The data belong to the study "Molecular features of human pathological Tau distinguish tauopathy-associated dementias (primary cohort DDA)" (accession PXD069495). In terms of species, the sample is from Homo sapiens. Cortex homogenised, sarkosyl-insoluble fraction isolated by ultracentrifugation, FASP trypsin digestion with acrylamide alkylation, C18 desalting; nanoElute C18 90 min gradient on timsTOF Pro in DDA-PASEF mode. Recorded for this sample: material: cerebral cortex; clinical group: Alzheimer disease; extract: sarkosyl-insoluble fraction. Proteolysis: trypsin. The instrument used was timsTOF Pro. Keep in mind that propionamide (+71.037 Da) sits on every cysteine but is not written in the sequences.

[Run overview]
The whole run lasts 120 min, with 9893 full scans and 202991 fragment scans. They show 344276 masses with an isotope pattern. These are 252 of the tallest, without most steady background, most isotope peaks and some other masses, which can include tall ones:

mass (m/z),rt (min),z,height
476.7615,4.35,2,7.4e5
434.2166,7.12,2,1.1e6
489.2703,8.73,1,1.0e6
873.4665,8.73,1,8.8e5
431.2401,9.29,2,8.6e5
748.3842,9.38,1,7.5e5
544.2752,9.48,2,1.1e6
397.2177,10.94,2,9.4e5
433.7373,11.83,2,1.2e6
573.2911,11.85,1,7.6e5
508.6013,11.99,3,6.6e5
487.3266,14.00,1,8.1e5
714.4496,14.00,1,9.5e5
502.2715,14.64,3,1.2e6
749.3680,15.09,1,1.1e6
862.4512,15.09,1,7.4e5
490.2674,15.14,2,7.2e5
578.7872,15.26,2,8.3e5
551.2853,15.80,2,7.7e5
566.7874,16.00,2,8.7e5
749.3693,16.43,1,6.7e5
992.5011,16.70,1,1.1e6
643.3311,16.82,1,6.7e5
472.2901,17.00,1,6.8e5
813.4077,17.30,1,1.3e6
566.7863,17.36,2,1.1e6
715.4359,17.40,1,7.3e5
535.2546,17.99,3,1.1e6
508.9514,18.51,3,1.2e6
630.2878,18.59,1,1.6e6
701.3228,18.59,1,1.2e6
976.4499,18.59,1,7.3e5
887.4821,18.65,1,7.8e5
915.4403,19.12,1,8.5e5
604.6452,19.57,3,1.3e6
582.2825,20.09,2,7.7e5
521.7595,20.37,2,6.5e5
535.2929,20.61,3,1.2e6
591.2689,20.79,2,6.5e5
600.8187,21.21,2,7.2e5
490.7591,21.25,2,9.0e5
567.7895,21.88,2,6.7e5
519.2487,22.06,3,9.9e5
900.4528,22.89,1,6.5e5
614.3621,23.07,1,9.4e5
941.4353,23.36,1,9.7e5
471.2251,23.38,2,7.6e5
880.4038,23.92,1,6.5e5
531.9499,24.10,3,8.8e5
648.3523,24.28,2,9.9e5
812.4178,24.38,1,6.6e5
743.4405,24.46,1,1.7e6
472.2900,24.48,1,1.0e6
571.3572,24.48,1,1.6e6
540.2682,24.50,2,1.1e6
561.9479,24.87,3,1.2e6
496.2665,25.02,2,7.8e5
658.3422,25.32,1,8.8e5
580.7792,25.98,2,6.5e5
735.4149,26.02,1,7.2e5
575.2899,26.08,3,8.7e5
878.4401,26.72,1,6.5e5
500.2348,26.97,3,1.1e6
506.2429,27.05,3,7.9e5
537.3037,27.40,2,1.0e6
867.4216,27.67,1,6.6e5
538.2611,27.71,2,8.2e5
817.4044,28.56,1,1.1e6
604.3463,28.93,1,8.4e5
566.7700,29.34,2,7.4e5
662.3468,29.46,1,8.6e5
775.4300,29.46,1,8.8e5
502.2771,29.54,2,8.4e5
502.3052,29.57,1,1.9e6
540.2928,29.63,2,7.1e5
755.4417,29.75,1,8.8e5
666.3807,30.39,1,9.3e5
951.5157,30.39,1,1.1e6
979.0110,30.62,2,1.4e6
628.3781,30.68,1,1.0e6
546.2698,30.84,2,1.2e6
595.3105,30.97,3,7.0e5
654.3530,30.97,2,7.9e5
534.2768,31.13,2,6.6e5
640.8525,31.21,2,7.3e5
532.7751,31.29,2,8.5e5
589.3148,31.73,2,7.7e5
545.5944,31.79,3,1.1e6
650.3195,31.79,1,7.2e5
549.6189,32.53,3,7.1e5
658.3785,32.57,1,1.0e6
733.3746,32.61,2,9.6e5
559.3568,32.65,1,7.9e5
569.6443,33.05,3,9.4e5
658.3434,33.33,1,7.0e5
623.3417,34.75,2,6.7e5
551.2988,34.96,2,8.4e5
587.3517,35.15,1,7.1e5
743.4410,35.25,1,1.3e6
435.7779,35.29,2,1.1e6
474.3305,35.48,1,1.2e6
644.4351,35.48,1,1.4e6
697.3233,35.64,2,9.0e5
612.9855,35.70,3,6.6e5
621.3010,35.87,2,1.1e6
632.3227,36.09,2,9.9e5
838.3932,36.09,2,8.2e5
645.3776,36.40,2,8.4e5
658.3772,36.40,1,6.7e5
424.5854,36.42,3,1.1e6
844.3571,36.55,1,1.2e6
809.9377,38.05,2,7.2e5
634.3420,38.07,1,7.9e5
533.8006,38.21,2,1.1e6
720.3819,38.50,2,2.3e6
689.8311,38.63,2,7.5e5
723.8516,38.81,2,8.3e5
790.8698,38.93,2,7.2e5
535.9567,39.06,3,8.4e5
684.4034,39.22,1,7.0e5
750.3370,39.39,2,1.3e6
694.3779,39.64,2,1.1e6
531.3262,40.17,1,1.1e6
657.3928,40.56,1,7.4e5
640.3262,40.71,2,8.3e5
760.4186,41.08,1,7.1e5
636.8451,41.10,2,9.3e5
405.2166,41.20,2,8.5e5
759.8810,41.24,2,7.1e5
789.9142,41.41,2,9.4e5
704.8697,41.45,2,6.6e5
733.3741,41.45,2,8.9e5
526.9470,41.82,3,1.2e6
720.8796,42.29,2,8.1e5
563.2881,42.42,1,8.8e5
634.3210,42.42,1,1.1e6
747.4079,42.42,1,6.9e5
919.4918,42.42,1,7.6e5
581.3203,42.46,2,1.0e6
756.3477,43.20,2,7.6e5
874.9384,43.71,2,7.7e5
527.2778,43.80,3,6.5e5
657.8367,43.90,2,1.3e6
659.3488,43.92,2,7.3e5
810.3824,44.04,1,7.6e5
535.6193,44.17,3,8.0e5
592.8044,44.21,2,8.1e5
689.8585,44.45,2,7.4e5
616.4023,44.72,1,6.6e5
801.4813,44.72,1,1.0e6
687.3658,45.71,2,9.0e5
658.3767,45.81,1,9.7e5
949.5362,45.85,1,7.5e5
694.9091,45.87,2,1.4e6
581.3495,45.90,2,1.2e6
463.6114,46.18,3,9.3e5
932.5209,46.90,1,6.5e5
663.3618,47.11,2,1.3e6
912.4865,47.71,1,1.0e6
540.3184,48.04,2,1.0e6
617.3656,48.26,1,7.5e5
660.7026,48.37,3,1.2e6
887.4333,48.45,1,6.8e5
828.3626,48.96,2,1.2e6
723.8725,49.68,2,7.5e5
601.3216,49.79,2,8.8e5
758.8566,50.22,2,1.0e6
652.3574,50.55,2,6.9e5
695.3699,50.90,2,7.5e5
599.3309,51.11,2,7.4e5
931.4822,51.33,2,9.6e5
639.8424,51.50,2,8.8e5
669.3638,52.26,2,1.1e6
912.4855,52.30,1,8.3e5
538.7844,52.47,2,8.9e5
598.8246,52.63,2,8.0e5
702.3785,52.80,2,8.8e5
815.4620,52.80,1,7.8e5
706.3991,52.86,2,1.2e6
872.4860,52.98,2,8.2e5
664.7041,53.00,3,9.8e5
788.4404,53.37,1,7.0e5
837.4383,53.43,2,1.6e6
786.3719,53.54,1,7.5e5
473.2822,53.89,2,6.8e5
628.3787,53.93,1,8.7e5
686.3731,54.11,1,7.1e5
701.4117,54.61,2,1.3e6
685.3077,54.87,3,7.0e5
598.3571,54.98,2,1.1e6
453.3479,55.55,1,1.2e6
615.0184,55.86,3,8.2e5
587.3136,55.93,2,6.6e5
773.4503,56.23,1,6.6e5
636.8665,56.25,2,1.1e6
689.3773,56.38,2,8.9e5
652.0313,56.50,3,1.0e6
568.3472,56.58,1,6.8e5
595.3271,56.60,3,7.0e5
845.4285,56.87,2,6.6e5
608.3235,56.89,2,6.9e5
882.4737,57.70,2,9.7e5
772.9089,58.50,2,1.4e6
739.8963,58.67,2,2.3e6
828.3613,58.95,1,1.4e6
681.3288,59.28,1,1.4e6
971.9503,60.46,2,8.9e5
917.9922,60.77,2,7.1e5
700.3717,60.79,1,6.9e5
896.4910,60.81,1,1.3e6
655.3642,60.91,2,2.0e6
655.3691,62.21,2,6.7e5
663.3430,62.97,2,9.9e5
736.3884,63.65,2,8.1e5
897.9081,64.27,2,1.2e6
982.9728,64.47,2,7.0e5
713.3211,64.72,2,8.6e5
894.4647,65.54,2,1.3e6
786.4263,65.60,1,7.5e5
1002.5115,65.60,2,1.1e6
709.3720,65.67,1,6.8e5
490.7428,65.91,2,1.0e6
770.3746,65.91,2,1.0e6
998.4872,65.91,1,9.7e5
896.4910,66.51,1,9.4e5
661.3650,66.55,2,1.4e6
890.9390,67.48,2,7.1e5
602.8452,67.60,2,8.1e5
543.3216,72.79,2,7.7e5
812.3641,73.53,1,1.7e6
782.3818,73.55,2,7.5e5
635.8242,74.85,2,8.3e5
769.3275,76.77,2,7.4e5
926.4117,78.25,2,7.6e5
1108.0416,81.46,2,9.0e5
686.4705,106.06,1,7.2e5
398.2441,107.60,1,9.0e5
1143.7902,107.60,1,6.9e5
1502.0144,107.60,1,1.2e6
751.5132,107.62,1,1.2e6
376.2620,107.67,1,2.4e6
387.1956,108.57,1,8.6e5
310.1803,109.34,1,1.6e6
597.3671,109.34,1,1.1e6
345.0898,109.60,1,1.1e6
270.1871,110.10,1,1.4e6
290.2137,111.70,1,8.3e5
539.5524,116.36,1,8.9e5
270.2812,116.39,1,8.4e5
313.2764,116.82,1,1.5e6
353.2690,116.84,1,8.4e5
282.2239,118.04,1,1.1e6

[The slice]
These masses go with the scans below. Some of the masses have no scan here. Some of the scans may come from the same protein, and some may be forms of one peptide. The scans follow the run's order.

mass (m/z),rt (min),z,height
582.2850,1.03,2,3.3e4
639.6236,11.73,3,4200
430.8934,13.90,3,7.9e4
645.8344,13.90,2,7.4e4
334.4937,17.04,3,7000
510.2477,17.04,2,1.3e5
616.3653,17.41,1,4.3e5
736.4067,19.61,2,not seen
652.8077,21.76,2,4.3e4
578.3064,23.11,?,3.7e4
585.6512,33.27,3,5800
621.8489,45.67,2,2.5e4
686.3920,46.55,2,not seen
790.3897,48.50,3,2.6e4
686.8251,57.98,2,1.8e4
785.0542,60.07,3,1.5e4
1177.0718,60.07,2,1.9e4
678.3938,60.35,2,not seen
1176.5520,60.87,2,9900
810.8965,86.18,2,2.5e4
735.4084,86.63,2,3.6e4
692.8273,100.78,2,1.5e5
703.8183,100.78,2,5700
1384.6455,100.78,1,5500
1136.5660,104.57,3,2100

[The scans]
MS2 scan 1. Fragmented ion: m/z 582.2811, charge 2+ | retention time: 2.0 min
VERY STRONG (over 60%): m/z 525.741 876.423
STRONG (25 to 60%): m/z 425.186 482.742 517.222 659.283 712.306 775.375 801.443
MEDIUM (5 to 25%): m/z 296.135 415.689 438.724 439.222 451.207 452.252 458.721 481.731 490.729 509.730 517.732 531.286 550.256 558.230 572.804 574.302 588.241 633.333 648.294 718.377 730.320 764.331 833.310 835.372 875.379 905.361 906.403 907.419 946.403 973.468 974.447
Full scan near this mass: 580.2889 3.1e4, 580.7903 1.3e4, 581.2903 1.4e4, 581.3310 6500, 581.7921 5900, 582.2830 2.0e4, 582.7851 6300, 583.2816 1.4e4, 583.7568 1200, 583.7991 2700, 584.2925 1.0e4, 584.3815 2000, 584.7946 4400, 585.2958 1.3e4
Proposed peptides:
1) LCTGHEYAAK	99%
Source protein: Calcium/calmodulin-dependent protein kinase type II subunit beta (CAMK2B, Q13554)
Peak labels: 296.135 = internal TGH, 452.252 = y4, 517.222 = y9-NH3++, 525.741 = y9++, 712.306 = b6, 775.375 = y7, 875.379 = b7, 876.423 = y8, 946.403 = b8

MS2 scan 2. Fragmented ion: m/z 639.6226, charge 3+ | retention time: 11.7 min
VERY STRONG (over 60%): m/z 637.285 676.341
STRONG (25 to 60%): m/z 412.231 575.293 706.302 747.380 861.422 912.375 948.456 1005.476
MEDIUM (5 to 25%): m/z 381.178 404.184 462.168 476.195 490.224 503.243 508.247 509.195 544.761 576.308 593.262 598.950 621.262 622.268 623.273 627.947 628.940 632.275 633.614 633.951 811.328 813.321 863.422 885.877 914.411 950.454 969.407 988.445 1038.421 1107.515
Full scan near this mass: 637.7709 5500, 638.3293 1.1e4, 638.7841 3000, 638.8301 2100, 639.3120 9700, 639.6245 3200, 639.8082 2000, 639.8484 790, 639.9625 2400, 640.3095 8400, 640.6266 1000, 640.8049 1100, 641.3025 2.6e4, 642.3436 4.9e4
Proposed peptides:
1) KTDYECTGSNATYHGAK	99%
Source protein: Catenin delta-2 (CTNND2, Q9UQB3)
Peak labels: 412.231 = y4, 462.168 = internal ECTG, 476.195 = b8-H2O++, 490.224 = b4-H2O, 503.243 = y10++, 508.247 = b4, 544.761 = y11-H2O++, 575.293 = y5, 621.262 = b11++, 632.275 = y12-NH3++, 633.614 = parent-H2O+++, 633.951 = parent-NH3+++, 637.285 = b5, 676.341 = y6, 747.380 = y7, 811.328 = b6, 813.321 = b14-NH3++, 861.422 = y8, 885.877 = b16++, 912.375 = b7, 948.456 = y9, 969.407 = b8, 988.445 = y10-NH3, 1005.476 = y10, 1038.421 = b9-H2O

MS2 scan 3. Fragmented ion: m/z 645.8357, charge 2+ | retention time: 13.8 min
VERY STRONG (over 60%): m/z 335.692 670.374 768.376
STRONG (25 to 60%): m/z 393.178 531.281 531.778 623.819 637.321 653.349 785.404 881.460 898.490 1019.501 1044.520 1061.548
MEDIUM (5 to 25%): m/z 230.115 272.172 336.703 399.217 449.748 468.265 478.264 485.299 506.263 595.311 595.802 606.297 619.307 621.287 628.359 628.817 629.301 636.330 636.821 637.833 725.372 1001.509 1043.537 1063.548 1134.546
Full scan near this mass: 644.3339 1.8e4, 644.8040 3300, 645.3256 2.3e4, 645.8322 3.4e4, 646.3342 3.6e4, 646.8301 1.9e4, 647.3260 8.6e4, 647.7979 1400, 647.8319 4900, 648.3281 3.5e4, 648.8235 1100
Proposed peptides:
1) TQYIDGQGRPR	99%
Source protein: Calcium/calmodulin-dependent protein kinase type II subunit beta (CAMK2B, Q13554) (or a close relative)
Peak labels: 230.115 = b2, 272.172 = y2, 335.692 = y6++, 393.178 = b3, 449.748 = y8++, 468.265 = y4-NH3, 478.264 = a4, 485.299 = y4, 506.263 = b4, 531.281 = y9++, 531.778 = y9++ M+1, 595.311 = y10++, 621.287 = b5, 636.821 = parent-H2O++, 637.321 = parent-NH3++, 653.349 = y6-NH3, 670.374 = y6, 768.376 = y7-NH3, 785.404 = y7, 881.460 = y8-NH3, 898.490 = y8, 1019.501 = b9, 1043.537 = y9-H2O, 1044.520 = y9-NH3, 1061.548 = y9

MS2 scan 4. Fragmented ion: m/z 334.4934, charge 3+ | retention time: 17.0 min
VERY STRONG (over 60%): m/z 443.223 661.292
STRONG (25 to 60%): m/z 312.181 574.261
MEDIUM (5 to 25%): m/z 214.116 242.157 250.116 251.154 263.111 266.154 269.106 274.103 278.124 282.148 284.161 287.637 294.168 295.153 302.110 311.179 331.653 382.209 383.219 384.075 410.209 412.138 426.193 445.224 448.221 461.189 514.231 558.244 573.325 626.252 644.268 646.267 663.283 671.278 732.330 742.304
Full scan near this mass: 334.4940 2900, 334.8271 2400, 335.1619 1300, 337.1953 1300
Proposed peptides:
1) ST(-h2o)VASMMHR	55%
2) S(-h2o)TVASMMHR	35%
Too few site-determining ions to place the modification firmly.
Source protein: Calcium/calmodulin-dependent protein kinase type II subunit beta (CAMK2B, Q13554) (or a close relative)
Peak labels (best match): 269.106 = internal MH, 287.637 = y4++, 294.168 = y2-H2O, 295.153 = y2-NH3, 312.181 = y2, 410.209 = b5-H2O, 426.193 = y3-NH3, 443.223 = y3, 574.261 = y4, 644.268 = y5-NH3, 661.292 = y5, 732.330 = y6

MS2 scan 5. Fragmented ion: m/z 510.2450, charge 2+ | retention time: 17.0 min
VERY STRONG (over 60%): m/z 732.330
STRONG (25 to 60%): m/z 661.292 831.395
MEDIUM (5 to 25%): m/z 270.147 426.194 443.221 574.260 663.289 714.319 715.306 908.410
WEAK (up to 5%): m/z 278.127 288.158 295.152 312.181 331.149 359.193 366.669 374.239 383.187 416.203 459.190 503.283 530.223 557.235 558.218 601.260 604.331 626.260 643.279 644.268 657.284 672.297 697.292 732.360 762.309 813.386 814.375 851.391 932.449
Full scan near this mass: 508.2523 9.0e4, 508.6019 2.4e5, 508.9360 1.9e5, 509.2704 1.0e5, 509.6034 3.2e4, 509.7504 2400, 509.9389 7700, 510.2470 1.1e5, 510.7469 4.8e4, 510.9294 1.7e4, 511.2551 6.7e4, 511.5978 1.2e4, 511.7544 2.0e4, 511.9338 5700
Proposed peptides:
1) STVASMMHR	99%
Source protein: Calcium/calmodulin-dependent protein kinase type II subunit beta (CAMK2B, Q13554) (or a close relative)
Peak labels: 270.147 = b3-H2O, 288.158 = b3, 295.152 = y2-NH3, 312.181 = y2, 331.149 = y5++, 359.193 = b4, 366.669 = y6++, 416.203 = y7++, 426.194 = y3-NH3, 443.221 = y3, 557.235 = y4-NH3, 574.260 = y4, 643.279 = y5-H2O, 644.268 = y5-NH3, 661.292 = y5, 714.319 = y6-H2O, 715.306 = y6-NH3, 732.330 = y6, 813.386 = y7-H2O, 814.375 = y7-NH3, 831.395 = y7, 932.449 = y8

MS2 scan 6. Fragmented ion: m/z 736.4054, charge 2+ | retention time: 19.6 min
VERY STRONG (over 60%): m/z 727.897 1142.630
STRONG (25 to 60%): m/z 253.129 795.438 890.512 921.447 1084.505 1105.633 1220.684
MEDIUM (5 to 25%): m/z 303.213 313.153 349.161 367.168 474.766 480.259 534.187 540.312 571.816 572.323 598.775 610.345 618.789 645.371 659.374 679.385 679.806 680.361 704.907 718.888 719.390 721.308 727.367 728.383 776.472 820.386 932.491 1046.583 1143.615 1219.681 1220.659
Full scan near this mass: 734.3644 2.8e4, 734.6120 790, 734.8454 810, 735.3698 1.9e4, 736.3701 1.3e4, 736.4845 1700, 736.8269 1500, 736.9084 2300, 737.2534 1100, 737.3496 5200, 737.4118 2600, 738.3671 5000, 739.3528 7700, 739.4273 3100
Proposed peptides:
1) NSKPIHTTILNPH	99%
Source protein: Calcium/calmodulin-dependent protein kinase type II subunit beta (CAMK2B, Q13554) (or a close relative)
Peak labels: 253.129 = y2, 313.153 = b3-NH3, 349.161 = y3-H2O, 367.168 = y3, 480.259 = y4, 540.312 = b5, 571.816 = y10++, 610.345 = b11++, 659.374 = b6-H2O, 679.385 = y12++, 727.897 = parent-NH3++, 795.438 = y7, 932.491 = y8, 1105.633 = b10, 1142.630 = y10, 1219.681 = b11, 1220.684 = b11 M+1

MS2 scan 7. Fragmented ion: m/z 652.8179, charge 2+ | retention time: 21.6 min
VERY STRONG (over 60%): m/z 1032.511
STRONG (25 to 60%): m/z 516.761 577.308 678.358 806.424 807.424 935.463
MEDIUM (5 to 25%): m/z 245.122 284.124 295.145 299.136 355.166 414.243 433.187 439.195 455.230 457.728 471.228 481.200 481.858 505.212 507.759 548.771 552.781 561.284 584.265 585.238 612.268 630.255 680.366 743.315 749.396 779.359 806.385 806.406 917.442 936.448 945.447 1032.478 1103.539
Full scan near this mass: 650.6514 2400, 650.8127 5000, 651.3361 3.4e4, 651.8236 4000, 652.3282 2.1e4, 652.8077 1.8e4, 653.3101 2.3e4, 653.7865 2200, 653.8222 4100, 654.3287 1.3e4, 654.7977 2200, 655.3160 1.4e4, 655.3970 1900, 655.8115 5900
Proposed peptides:
1) GGSAPEGATYAAPR	99%
Source protein: Catenin delta-2 (CTNND2, Q9UQB3)
Peak labels: 284.124 = internal PEG, 414.243 = y4, 481.200 = b6-H2O, 507.759 = y10-H2O++, 516.761 = y10++, 577.308 = y5, 678.358 = y6, 749.396 = y7, 806.424 = y8, 917.442 = y9-H2O, 935.463 = y9, 1032.511 = y10, 1103.539 = y11

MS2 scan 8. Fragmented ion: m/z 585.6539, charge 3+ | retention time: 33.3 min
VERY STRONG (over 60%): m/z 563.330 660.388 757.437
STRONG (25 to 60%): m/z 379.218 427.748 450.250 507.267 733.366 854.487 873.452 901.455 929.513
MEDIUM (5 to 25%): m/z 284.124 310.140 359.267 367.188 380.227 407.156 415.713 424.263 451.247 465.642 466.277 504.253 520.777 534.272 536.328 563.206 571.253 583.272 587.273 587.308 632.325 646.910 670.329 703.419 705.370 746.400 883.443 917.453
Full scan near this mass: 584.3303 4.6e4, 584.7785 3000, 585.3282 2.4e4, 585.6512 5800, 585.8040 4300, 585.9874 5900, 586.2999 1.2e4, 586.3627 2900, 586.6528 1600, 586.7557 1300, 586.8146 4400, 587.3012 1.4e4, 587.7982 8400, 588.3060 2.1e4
Proposed peptides:
1) AGHLAGPEPAPPPPPPPR	99%
Source protein: Catenin delta-2 (CTNND2, Q9UQB3)
Peak labels: 284.124 = internal GPE, 367.188 = b8++, 379.218 = y7++, 415.713 = b9++, 427.748 = y8++, 450.250 = b5, 466.277 = y4, 507.267 = b6, 563.330 = y5, 660.388 = y6, 705.370 = a8, 733.366 = b8, 757.437 = y7, 854.487 = y8, 883.443 = b10-H2O, 901.455 = b10

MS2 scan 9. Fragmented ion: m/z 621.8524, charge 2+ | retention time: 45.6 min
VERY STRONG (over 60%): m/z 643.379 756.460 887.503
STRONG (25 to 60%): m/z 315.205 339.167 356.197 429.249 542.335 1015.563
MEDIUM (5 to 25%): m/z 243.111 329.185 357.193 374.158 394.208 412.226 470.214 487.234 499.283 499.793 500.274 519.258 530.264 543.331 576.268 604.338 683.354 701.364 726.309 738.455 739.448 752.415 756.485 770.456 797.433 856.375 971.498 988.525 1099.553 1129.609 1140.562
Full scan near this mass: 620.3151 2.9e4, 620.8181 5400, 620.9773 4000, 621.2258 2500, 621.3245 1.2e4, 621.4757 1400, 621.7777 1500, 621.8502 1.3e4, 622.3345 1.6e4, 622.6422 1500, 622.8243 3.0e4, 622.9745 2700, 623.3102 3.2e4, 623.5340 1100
Proposed peptides:
1) INQMLTINPAK	99%
Source protein: Calcium/calmodulin-dependent protein kinase type II subunit beta (CAMK2B, Q13554) (or a close relative)
Peak labels: 243.111 = internal NQ, 315.205 = y3, 329.185 = internal TIN, 339.167 = b3-NH3, 356.197 = b3, 412.226 = y4-NH3, 429.249 = y4, 470.214 = b4-NH3, 487.234 = b4, 499.283 = y9-H2O++, 542.335 = y5, 643.379 = y6, 683.354 = b6-H2O, 701.364 = b6, 738.455 = y7-H2O, 739.448 = y7-NH3, 756.460 = y7, 797.433 = b7-NH3, 887.503 = y8, 1015.563 = y9, 1129.609 = y10

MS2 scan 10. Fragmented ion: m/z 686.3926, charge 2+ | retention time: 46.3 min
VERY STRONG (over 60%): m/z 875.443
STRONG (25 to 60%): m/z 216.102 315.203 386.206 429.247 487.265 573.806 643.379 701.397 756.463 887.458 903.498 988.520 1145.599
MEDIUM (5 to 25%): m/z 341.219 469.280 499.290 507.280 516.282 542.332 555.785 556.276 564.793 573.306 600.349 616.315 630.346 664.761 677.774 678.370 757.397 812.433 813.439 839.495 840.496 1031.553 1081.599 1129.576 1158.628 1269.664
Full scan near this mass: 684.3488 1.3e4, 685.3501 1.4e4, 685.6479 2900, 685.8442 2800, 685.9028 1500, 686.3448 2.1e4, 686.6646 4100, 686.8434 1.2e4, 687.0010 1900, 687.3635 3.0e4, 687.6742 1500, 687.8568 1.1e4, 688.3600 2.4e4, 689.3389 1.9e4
Compared with scan 9, this peptide measures about 129.08 Da heavier. The peaks in common include that scan's y3, y4, y5, y6 and y7. Shifted by that mass: that scan's b4 to 616.315 (b5 here).
Proposed peptides:
1) LINQM(ox)LTINPAK	99%
Source protein: Calcium/calmodulin-dependent protein kinase type II subunit beta (CAMK2B, Q13554) (or a close relative)
Peak labels: 315.203 = y3, 341.219 = b3, 429.247 = y4, 469.280 = b4, 507.280 = y9-H2O++, 516.282 = y9++, 542.332 = y5, 564.793 = y10-NH3++, 573.306 = y10++, 616.315 = b5, 643.379 = y6, 756.463 = y7, 812.433 = b7-H2O, 839.495 = y8-CH4SO, 903.498 = y8, 1031.553 = y9, 1081.599 = y10-CH4SO, 1145.599 = y10

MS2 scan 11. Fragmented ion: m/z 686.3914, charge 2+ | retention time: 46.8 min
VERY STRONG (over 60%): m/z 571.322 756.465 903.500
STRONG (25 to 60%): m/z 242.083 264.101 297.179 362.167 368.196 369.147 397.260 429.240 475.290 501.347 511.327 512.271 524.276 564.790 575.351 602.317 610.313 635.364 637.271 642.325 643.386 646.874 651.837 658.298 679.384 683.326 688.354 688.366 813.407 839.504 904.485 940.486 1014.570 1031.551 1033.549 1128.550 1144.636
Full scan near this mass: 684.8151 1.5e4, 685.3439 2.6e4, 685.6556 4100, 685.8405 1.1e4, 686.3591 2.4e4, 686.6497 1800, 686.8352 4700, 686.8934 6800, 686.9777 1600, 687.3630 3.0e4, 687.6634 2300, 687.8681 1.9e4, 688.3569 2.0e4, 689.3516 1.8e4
The same precursor as scan 10 and at about the same time. The peaks in common include that scan's y4, y6, y7, y8 and y9.
Proposed peptides:
1) LINQM(ox)LTINPAK	80%
Source protein: Calcium/calmodulin-dependent protein kinase type II subunit beta (CAMK2B, Q13554) (or a close relative), if the peptide is right
Peak labels: 429.240 = y4, 564.790 = y10-NH3++, 643.386 = y6, 756.465 = y7, 813.407 = b7-NH3, 839.504 = y8-CH4SO, 903.500 = y8, 1031.551 = y9, 1128.550 = y10-NH3

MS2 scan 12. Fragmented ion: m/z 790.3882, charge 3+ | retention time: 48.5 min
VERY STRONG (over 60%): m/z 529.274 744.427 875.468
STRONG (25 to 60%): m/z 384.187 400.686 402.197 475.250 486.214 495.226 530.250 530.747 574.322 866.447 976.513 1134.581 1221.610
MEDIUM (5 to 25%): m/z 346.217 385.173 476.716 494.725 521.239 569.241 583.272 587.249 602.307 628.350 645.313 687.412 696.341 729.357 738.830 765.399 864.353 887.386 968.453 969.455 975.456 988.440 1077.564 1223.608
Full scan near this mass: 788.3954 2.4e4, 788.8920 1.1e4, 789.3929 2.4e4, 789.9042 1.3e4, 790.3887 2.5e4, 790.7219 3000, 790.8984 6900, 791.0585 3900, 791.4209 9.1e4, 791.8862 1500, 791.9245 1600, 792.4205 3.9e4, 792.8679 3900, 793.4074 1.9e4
Proposed peptides:
1) QTTAPATM(ox)STAASGTTMGLVEQAK	90%
Source protein: Calcium/calmodulin-dependent protein kinase type II subunit beta (CAMK2B, Q13554)
Peak labels: 384.187 = b4-H2O, 385.173 = b4-NH3, 402.197 = b4, 475.250 = y4, 574.322 = y5, 602.307 = y12-H2O++, 687.412 = y6, 744.427 = y7, 875.468 = y8, 887.386 = b9-H2O, 975.456 = y20-H2O++, 976.513 = y9, 988.440 = b10-H2O, 1077.564 = y10, 1134.581 = y11, 1221.610 = y12

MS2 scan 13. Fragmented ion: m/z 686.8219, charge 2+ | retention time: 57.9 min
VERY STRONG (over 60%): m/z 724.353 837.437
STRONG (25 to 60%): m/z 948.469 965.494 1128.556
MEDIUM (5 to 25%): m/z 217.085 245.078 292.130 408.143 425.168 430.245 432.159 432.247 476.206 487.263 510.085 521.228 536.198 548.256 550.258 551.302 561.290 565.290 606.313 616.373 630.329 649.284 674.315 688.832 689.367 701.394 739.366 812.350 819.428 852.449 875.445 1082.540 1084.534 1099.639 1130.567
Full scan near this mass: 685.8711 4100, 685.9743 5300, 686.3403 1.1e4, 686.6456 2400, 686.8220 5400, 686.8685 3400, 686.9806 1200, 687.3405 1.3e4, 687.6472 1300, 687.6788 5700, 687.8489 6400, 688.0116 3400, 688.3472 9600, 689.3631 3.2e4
Proposed peptides:
1) DEYQLYEDIGK	99%
Source protein: Calcium/calmodulin-dependent protein kinase type II subunit beta (CAMK2B, Q13554)
Peak labels: 217.085 = a2, 245.078 = b2, 292.130 = internal YQ, 408.143 = b3, 432.247 = y4, 521.228 = internal LYED, 536.198 = b4, 561.290 = y5, 649.284 = b5, 724.353 = y6, 812.350 = b6, 819.428 = y7-H2O, 837.437 = y7, 948.469 = y8-NH3, 965.494 = y8, 1128.556 = y9

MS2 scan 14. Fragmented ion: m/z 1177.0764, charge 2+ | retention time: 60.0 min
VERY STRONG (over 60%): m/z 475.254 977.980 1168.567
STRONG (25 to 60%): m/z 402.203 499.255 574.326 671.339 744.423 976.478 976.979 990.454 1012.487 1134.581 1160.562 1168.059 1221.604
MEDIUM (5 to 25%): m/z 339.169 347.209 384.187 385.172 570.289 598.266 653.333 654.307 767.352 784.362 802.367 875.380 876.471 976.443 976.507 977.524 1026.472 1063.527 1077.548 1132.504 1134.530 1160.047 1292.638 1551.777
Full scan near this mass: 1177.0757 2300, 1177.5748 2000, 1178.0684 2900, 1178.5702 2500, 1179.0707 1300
Compared with scan 12, this peptide measures about 16.00 Da lighter. The peaks in common include scan 12's b4, y4, y5, y7, y9, y10, y11 and y12.
Proposed peptides:
1) QTTAPATMSTAASGTTMGLVEQAK	99%
Source protein: Calcium/calmodulin-dependent protein kinase type II subunit beta (CAMK2B, Q13554)
Peak labels: 384.187 = b4-H2O, 385.172 = b4-NH3, 402.203 = b4, 475.254 = y4, 499.255 = b5, 570.289 = b6, 574.326 = y5, 653.333 = b7-H2O, 654.307 = b7-NH3, 671.339 = b7, 744.423 = y7, 784.362 = b8-H2O, 802.367 = b8, 976.478 = y20++, 976.507 = y9, 976.979 = y20++ M+1, 990.454 = b10, 1077.548 = y10, 1134.581 = y11, 1168.059 = parent-H2O++, 1168.567 = parent-NH3++, 1221.604 = y12, 1292.638 = y13, 1551.777 = y16

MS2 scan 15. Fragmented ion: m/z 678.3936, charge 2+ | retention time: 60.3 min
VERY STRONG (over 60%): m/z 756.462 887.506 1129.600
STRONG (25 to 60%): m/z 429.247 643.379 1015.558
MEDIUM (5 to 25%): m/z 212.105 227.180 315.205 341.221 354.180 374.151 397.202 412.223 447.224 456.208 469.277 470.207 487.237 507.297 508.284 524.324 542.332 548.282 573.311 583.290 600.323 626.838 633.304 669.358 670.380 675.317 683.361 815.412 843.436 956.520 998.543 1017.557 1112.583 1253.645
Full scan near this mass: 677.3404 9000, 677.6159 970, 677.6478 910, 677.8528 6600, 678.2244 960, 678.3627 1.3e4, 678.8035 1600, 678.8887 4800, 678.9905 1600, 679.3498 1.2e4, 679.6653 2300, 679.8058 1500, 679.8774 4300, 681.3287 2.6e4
Against scan 10, this peptide measures about 16.00 Da lighter. Shared peaks include scan 10's b3, b4, y3, y4, y5, y6 and y7. Moved by the same mass, divided by the ion's charge: scan 10's b5 to 600.323, y8 to 887.506, y9 to 1015.558, y9++ to 508.284, y10 to 1129.600.
Proposed peptides:
1) LINQMLTINPAK	99%
Source protein: Calcium/calmodulin-dependent protein kinase type II subunit beta (CAMK2B, Q13554) (or a close relative)
Peak labels: 212.105 = internal NP, 315.205 = y3, 341.221 = b3, 374.151 = internal NQM, 412.223 = y4-NH3, 429.247 = y4, 469.277 = b4, 487.237 = internal INQM, 508.284 = y9++, 542.332 = y5, 583.290 = b5-NH3, 600.323 = b5, 643.379 = y6, 756.462 = y7, 887.506 = y8, 998.543 = y9-NH3, 1015.558 = y9, 1112.583 = y10-NH3, 1129.600 = y10

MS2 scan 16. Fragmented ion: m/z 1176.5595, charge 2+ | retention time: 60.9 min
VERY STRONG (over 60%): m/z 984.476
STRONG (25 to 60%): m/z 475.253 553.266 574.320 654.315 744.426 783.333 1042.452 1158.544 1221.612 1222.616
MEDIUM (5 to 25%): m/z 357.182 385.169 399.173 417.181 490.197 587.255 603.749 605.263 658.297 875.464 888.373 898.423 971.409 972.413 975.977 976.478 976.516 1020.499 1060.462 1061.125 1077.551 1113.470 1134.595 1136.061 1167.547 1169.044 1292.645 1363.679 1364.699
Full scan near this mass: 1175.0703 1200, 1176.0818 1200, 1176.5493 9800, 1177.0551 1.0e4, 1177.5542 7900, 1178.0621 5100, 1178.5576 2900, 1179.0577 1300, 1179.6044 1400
Relative to scan 12, the neutral mass is about 17.04 Da lighter. Shared peaks include that scan's y4, y5, y7, y8, y9, y10, y11 and y12.
Proposed peptides:
1) (pyro)-QTTAPATM(ox)STAASGTTMGLVEQAK	99%
Source protein: Calcium/calmodulin-dependent protein kinase type II subunit beta (CAMK2B, Q13554)
Peak labels: 385.169 = b4, 417.181 = internal PATM(ox), 475.253 = y4, 553.266 = b6, 574.320 = y5, 605.263 = internal PATM(ox)ST, 654.315 = b7, 744.426 = y7, 783.333 = b8-H2O, 875.464 = y8, 888.373 = b9, 971.409 = b10-H2O, 972.413 = b10-NH3, 975.977 = y20-NH3++, 976.478 = y20-NH3++ M+1, 976.516 = y9, 984.476 = y20++, 1042.452 = b11-H2O, 1060.462 = b11, 1077.551 = y10, 1113.470 = b12-H2O, 1134.595 = y11, 1167.547 = parent-H2O++, 1221.612 = y12, 1222.616 = y12 M+1, 1292.645 = y13, 1363.679 = y14

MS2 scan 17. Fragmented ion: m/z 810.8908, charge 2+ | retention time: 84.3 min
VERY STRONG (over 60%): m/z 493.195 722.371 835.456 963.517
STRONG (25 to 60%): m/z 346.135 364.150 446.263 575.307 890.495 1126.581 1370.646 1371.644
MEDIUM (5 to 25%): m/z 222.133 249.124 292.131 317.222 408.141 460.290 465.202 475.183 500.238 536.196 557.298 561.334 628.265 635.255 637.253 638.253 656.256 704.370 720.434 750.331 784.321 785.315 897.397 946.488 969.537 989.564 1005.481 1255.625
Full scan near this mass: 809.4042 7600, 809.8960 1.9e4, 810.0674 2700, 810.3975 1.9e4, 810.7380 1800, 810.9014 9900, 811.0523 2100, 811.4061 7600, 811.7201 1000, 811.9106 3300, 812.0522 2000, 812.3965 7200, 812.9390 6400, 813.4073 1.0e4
Proposed peptides:
1) FTDEYQLYEDIGK	90%
Source protein: Calcium/calmodulin-dependent protein kinase type II subunit beta (CAMK2B, Q13554)
Peak labels: 249.124 = b2, 317.222 = y3, 346.135 = b3-H2O, 364.150 = b3, 408.141 = internal DEY, 465.202 = a4, 475.183 = b4-H2O, 493.195 = b4, 628.265 = a5, 638.253 = b5-H2O, 656.256 = b5, 784.321 = b6, 897.397 = b7

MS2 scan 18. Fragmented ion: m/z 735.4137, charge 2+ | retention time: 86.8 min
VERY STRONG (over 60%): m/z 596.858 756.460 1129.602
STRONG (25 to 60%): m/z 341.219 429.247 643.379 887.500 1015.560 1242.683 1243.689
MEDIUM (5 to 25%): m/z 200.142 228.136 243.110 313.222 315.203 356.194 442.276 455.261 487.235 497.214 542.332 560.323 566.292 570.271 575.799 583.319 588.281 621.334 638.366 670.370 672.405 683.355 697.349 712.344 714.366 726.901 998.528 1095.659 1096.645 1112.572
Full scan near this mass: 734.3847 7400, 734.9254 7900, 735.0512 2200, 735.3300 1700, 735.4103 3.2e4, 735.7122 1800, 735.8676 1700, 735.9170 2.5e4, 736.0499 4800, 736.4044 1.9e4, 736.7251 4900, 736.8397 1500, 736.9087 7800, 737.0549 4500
Against scan 15, this peptide measures about 114.04 Da heavier. Shared peaks include that scan's y3, y4, y5, y6, y7, y8, y9 and y10. Shifted by that mass: that scan's b3 to 455.261 (b4 here), b4 to 583.319 (b5 here), b5 to 714.366 (b6 here).
Proposed peptides:
1) NLINQMLTINPAK	99%
Source protein: Calcium/calmodulin-dependent protein kinase type II subunit beta (CAMK2B, Q13554) (or a close relative)
Peak labels: 200.142 = a2, 228.136 = b2, 243.110 = internal NQ, 313.222 = a3, 315.203 = y3, 341.219 = b3, 356.194 = internal INQ, 429.247 = y4, 455.261 = b4, 487.235 = internal INQM, 542.332 = y5, 566.292 = b5-NH3, 583.319 = b5, 643.379 = y6, 714.366 = b6, 726.901 = parent-NH3++, 756.460 = y7, 887.500 = y8, 998.528 = y9-NH3, 1015.560 = y9, 1112.572 = y10-NH3, 1129.602 = y10, 1242.683 = y11, 1243.689 = y11 M+1

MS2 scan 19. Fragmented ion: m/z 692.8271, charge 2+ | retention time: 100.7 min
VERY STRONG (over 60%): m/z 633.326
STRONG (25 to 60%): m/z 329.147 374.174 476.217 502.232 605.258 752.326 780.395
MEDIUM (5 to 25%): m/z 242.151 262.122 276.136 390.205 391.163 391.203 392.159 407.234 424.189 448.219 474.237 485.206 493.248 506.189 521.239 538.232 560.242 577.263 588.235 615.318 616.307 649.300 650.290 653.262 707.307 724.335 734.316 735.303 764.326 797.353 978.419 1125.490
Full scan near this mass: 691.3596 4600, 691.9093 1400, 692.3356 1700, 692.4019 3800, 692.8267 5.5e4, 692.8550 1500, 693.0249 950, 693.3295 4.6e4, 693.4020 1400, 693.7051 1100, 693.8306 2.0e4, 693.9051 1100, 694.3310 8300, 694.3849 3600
Proposed peptides:
1) DVNFEFPEFQL	99%
Source protein: Small ribosomal subunit protein eS7 (RPS7, P62081)
Peak labels: 242.151 = y2-H2O, 276.136 = internal FQ, 329.147 = b3, 374.174 = internal EFP, 390.205 = y3-NH3, 391.163 = internal NFE, 407.234 = y3, 424.189 = internal FEF, 448.219 = a4, 476.217 = b4, 502.232 = internal PEFQ, 521.239 = internal FEFP, 538.232 = internal NFEF, 577.263 = a5, 588.235 = b5-NH3, 605.258 = b5, 615.318 = y5-H2O, 633.326 = y5, 724.335 = a6, 734.316 = b6-H2O, 735.303 = b6-NH3, 752.326 = b6, 780.395 = y6, 978.419 = b8, 1125.490 = b9

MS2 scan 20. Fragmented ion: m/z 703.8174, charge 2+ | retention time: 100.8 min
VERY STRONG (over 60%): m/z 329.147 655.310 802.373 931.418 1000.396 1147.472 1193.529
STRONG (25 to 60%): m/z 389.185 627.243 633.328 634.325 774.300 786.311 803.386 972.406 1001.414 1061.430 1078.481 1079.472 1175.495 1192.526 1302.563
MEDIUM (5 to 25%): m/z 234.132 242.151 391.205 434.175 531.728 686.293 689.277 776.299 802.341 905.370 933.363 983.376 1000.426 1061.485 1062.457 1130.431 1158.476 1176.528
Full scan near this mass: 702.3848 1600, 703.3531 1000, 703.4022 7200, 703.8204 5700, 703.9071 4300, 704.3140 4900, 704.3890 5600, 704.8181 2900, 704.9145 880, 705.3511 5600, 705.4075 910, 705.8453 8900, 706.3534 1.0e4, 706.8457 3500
Against scan 19, the neutral mass is about 21.98 Da heavier. The peaks in common include that scan's b3. Shifted by that mass: scan 19's b8 to 1000.396, b9 to 1147.472, y5 to 655.310, y6 to 802.373.
Proposed peptides:
1) DVNFEFPEFQL with a sodium ion in place of a proton (+21.982 Da) (unlocalised)	90%
Source protein: Small ribosomal subunit protein eS7 (RPS7, P62081)
Peak labels: 242.151 = y2-H2O, 329.147 = b3, 655.310 = y5, 802.373 = y6, 931.418 = y7, 972.406 = a8, 983.376 = b8-NH3, 1000.396 = b8, 1078.481 = y8, 1130.431 = b9-NH3, 1147.472 = b9, 1175.495 = y9-NH3, 1192.526 = y9, 1193.529 = y9 M+1

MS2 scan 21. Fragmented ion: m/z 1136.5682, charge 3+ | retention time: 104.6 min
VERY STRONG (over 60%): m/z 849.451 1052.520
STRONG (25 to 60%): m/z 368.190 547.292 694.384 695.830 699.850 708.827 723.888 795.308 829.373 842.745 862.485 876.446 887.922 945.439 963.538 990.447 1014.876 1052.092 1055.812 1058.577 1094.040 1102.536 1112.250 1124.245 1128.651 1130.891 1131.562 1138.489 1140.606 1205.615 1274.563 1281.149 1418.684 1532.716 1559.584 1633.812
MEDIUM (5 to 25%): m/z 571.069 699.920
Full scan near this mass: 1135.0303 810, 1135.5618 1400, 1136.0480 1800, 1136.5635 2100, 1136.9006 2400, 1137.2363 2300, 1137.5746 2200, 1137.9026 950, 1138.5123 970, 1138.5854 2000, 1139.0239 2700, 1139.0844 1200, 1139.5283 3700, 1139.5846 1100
Proposed peptides:
1) LHDSISEEGFHYLVFDLVTGGELFEDIVAR	60%
Source protein: Calcium/calmodulin-dependent protein kinase type II subunit beta (CAMK2B, Q13554) (or a close relative), if the peptide is right
Peak labels: 849.451 = y7, 887.922 = b15++, 945.439 = b16++, 1130.891 = parent-NH3+++, 1131.562 = y10-NH3, 1205.615 = y11, 1633.812 = y15

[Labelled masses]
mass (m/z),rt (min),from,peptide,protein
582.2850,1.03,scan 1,LCTGHEYAAK,CAMK2B
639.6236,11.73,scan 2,KTDYECTGSNATYHGAK,CTNND2
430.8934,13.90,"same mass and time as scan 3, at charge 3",TQYIDGQGRPR,CAMK2B (or a close relative)
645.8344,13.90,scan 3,TQYIDGQGRPR,CAMK2B (or a close relative)
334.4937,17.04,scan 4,ST(-h2o)VASMMHR (site uncertain),CAMK2B (or a close relative)
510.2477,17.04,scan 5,STVASMMHR,CAMK2B (or a close relative)
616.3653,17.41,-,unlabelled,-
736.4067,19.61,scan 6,NSKPIHTTILNPH,CAMK2B (or a close relative)
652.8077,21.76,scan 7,GGSAPEGATYAAPR,CTNND2
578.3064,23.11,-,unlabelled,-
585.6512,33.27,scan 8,AGHLAGPEPAPPPPPPPR,CTNND2
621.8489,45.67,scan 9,INQMLTINPAK,CAMK2B (or a close relative)
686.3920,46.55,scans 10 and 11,LINQM(ox)LTINPAK,CAMK2B (or a close relative)
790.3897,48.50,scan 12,QTTAPATM(ox)STAASGTTMGLVEQAK,CAMK2B
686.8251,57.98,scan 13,DEYQLYEDIGK,CAMK2B
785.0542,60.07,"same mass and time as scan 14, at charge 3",QTTAPATMSTAASGTTMGLVEQAK,CAMK2B
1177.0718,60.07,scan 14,QTTAPATMSTAASGTTMGLVEQAK,CAMK2B
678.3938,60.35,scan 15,LINQMLTINPAK,CAMK2B (or a close relative)
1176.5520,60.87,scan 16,(pyro)-QTTAPATM(ox)STAASGTTMGLVEQAK,CAMK2B
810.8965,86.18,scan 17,FTDEYQLYEDIGK,CAMK2B
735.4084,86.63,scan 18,NLINQMLTINPAK,CAMK2B (or a close relative)
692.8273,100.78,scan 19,DVNFEFPEFQL,RPS7
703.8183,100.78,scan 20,"DVNFEFPEFQL and a sodium ion in place of a proton (+21.982 Da), position not fixed by the fragments",RPS7
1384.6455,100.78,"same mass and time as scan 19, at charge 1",DVNFEFPEFQL,RPS7
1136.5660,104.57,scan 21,LHDSISEEGFHYLVFDLVTGGELFEDIVAR (uncertain),"CAMK2B (or a close relative), if the peptide is right"

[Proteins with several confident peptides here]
- Scans 1, 3, 4, 5, 6, 9, 10, 12, 13, 14, 15, 16, 17 and 18: 10 peptides of Calcium/calmodulin-dependent protein kinase type II subunit beta (CAMK2B, Q13554). These scans cover residues 10-22, 34-43, 247-259, 276-284, 319-342, 594-606 and 623-633 of its 666 residues. 6 of the peptides could also come from a close relative. Scans 11 and 21 may belong here too.
- Scans 2, 7 and 8: 3 peptides of Catenin delta-2 (CTNND2, Q9UQB3). These scans cover residues 210-227, 283-296 and 1087-1103 of its 1225 residues.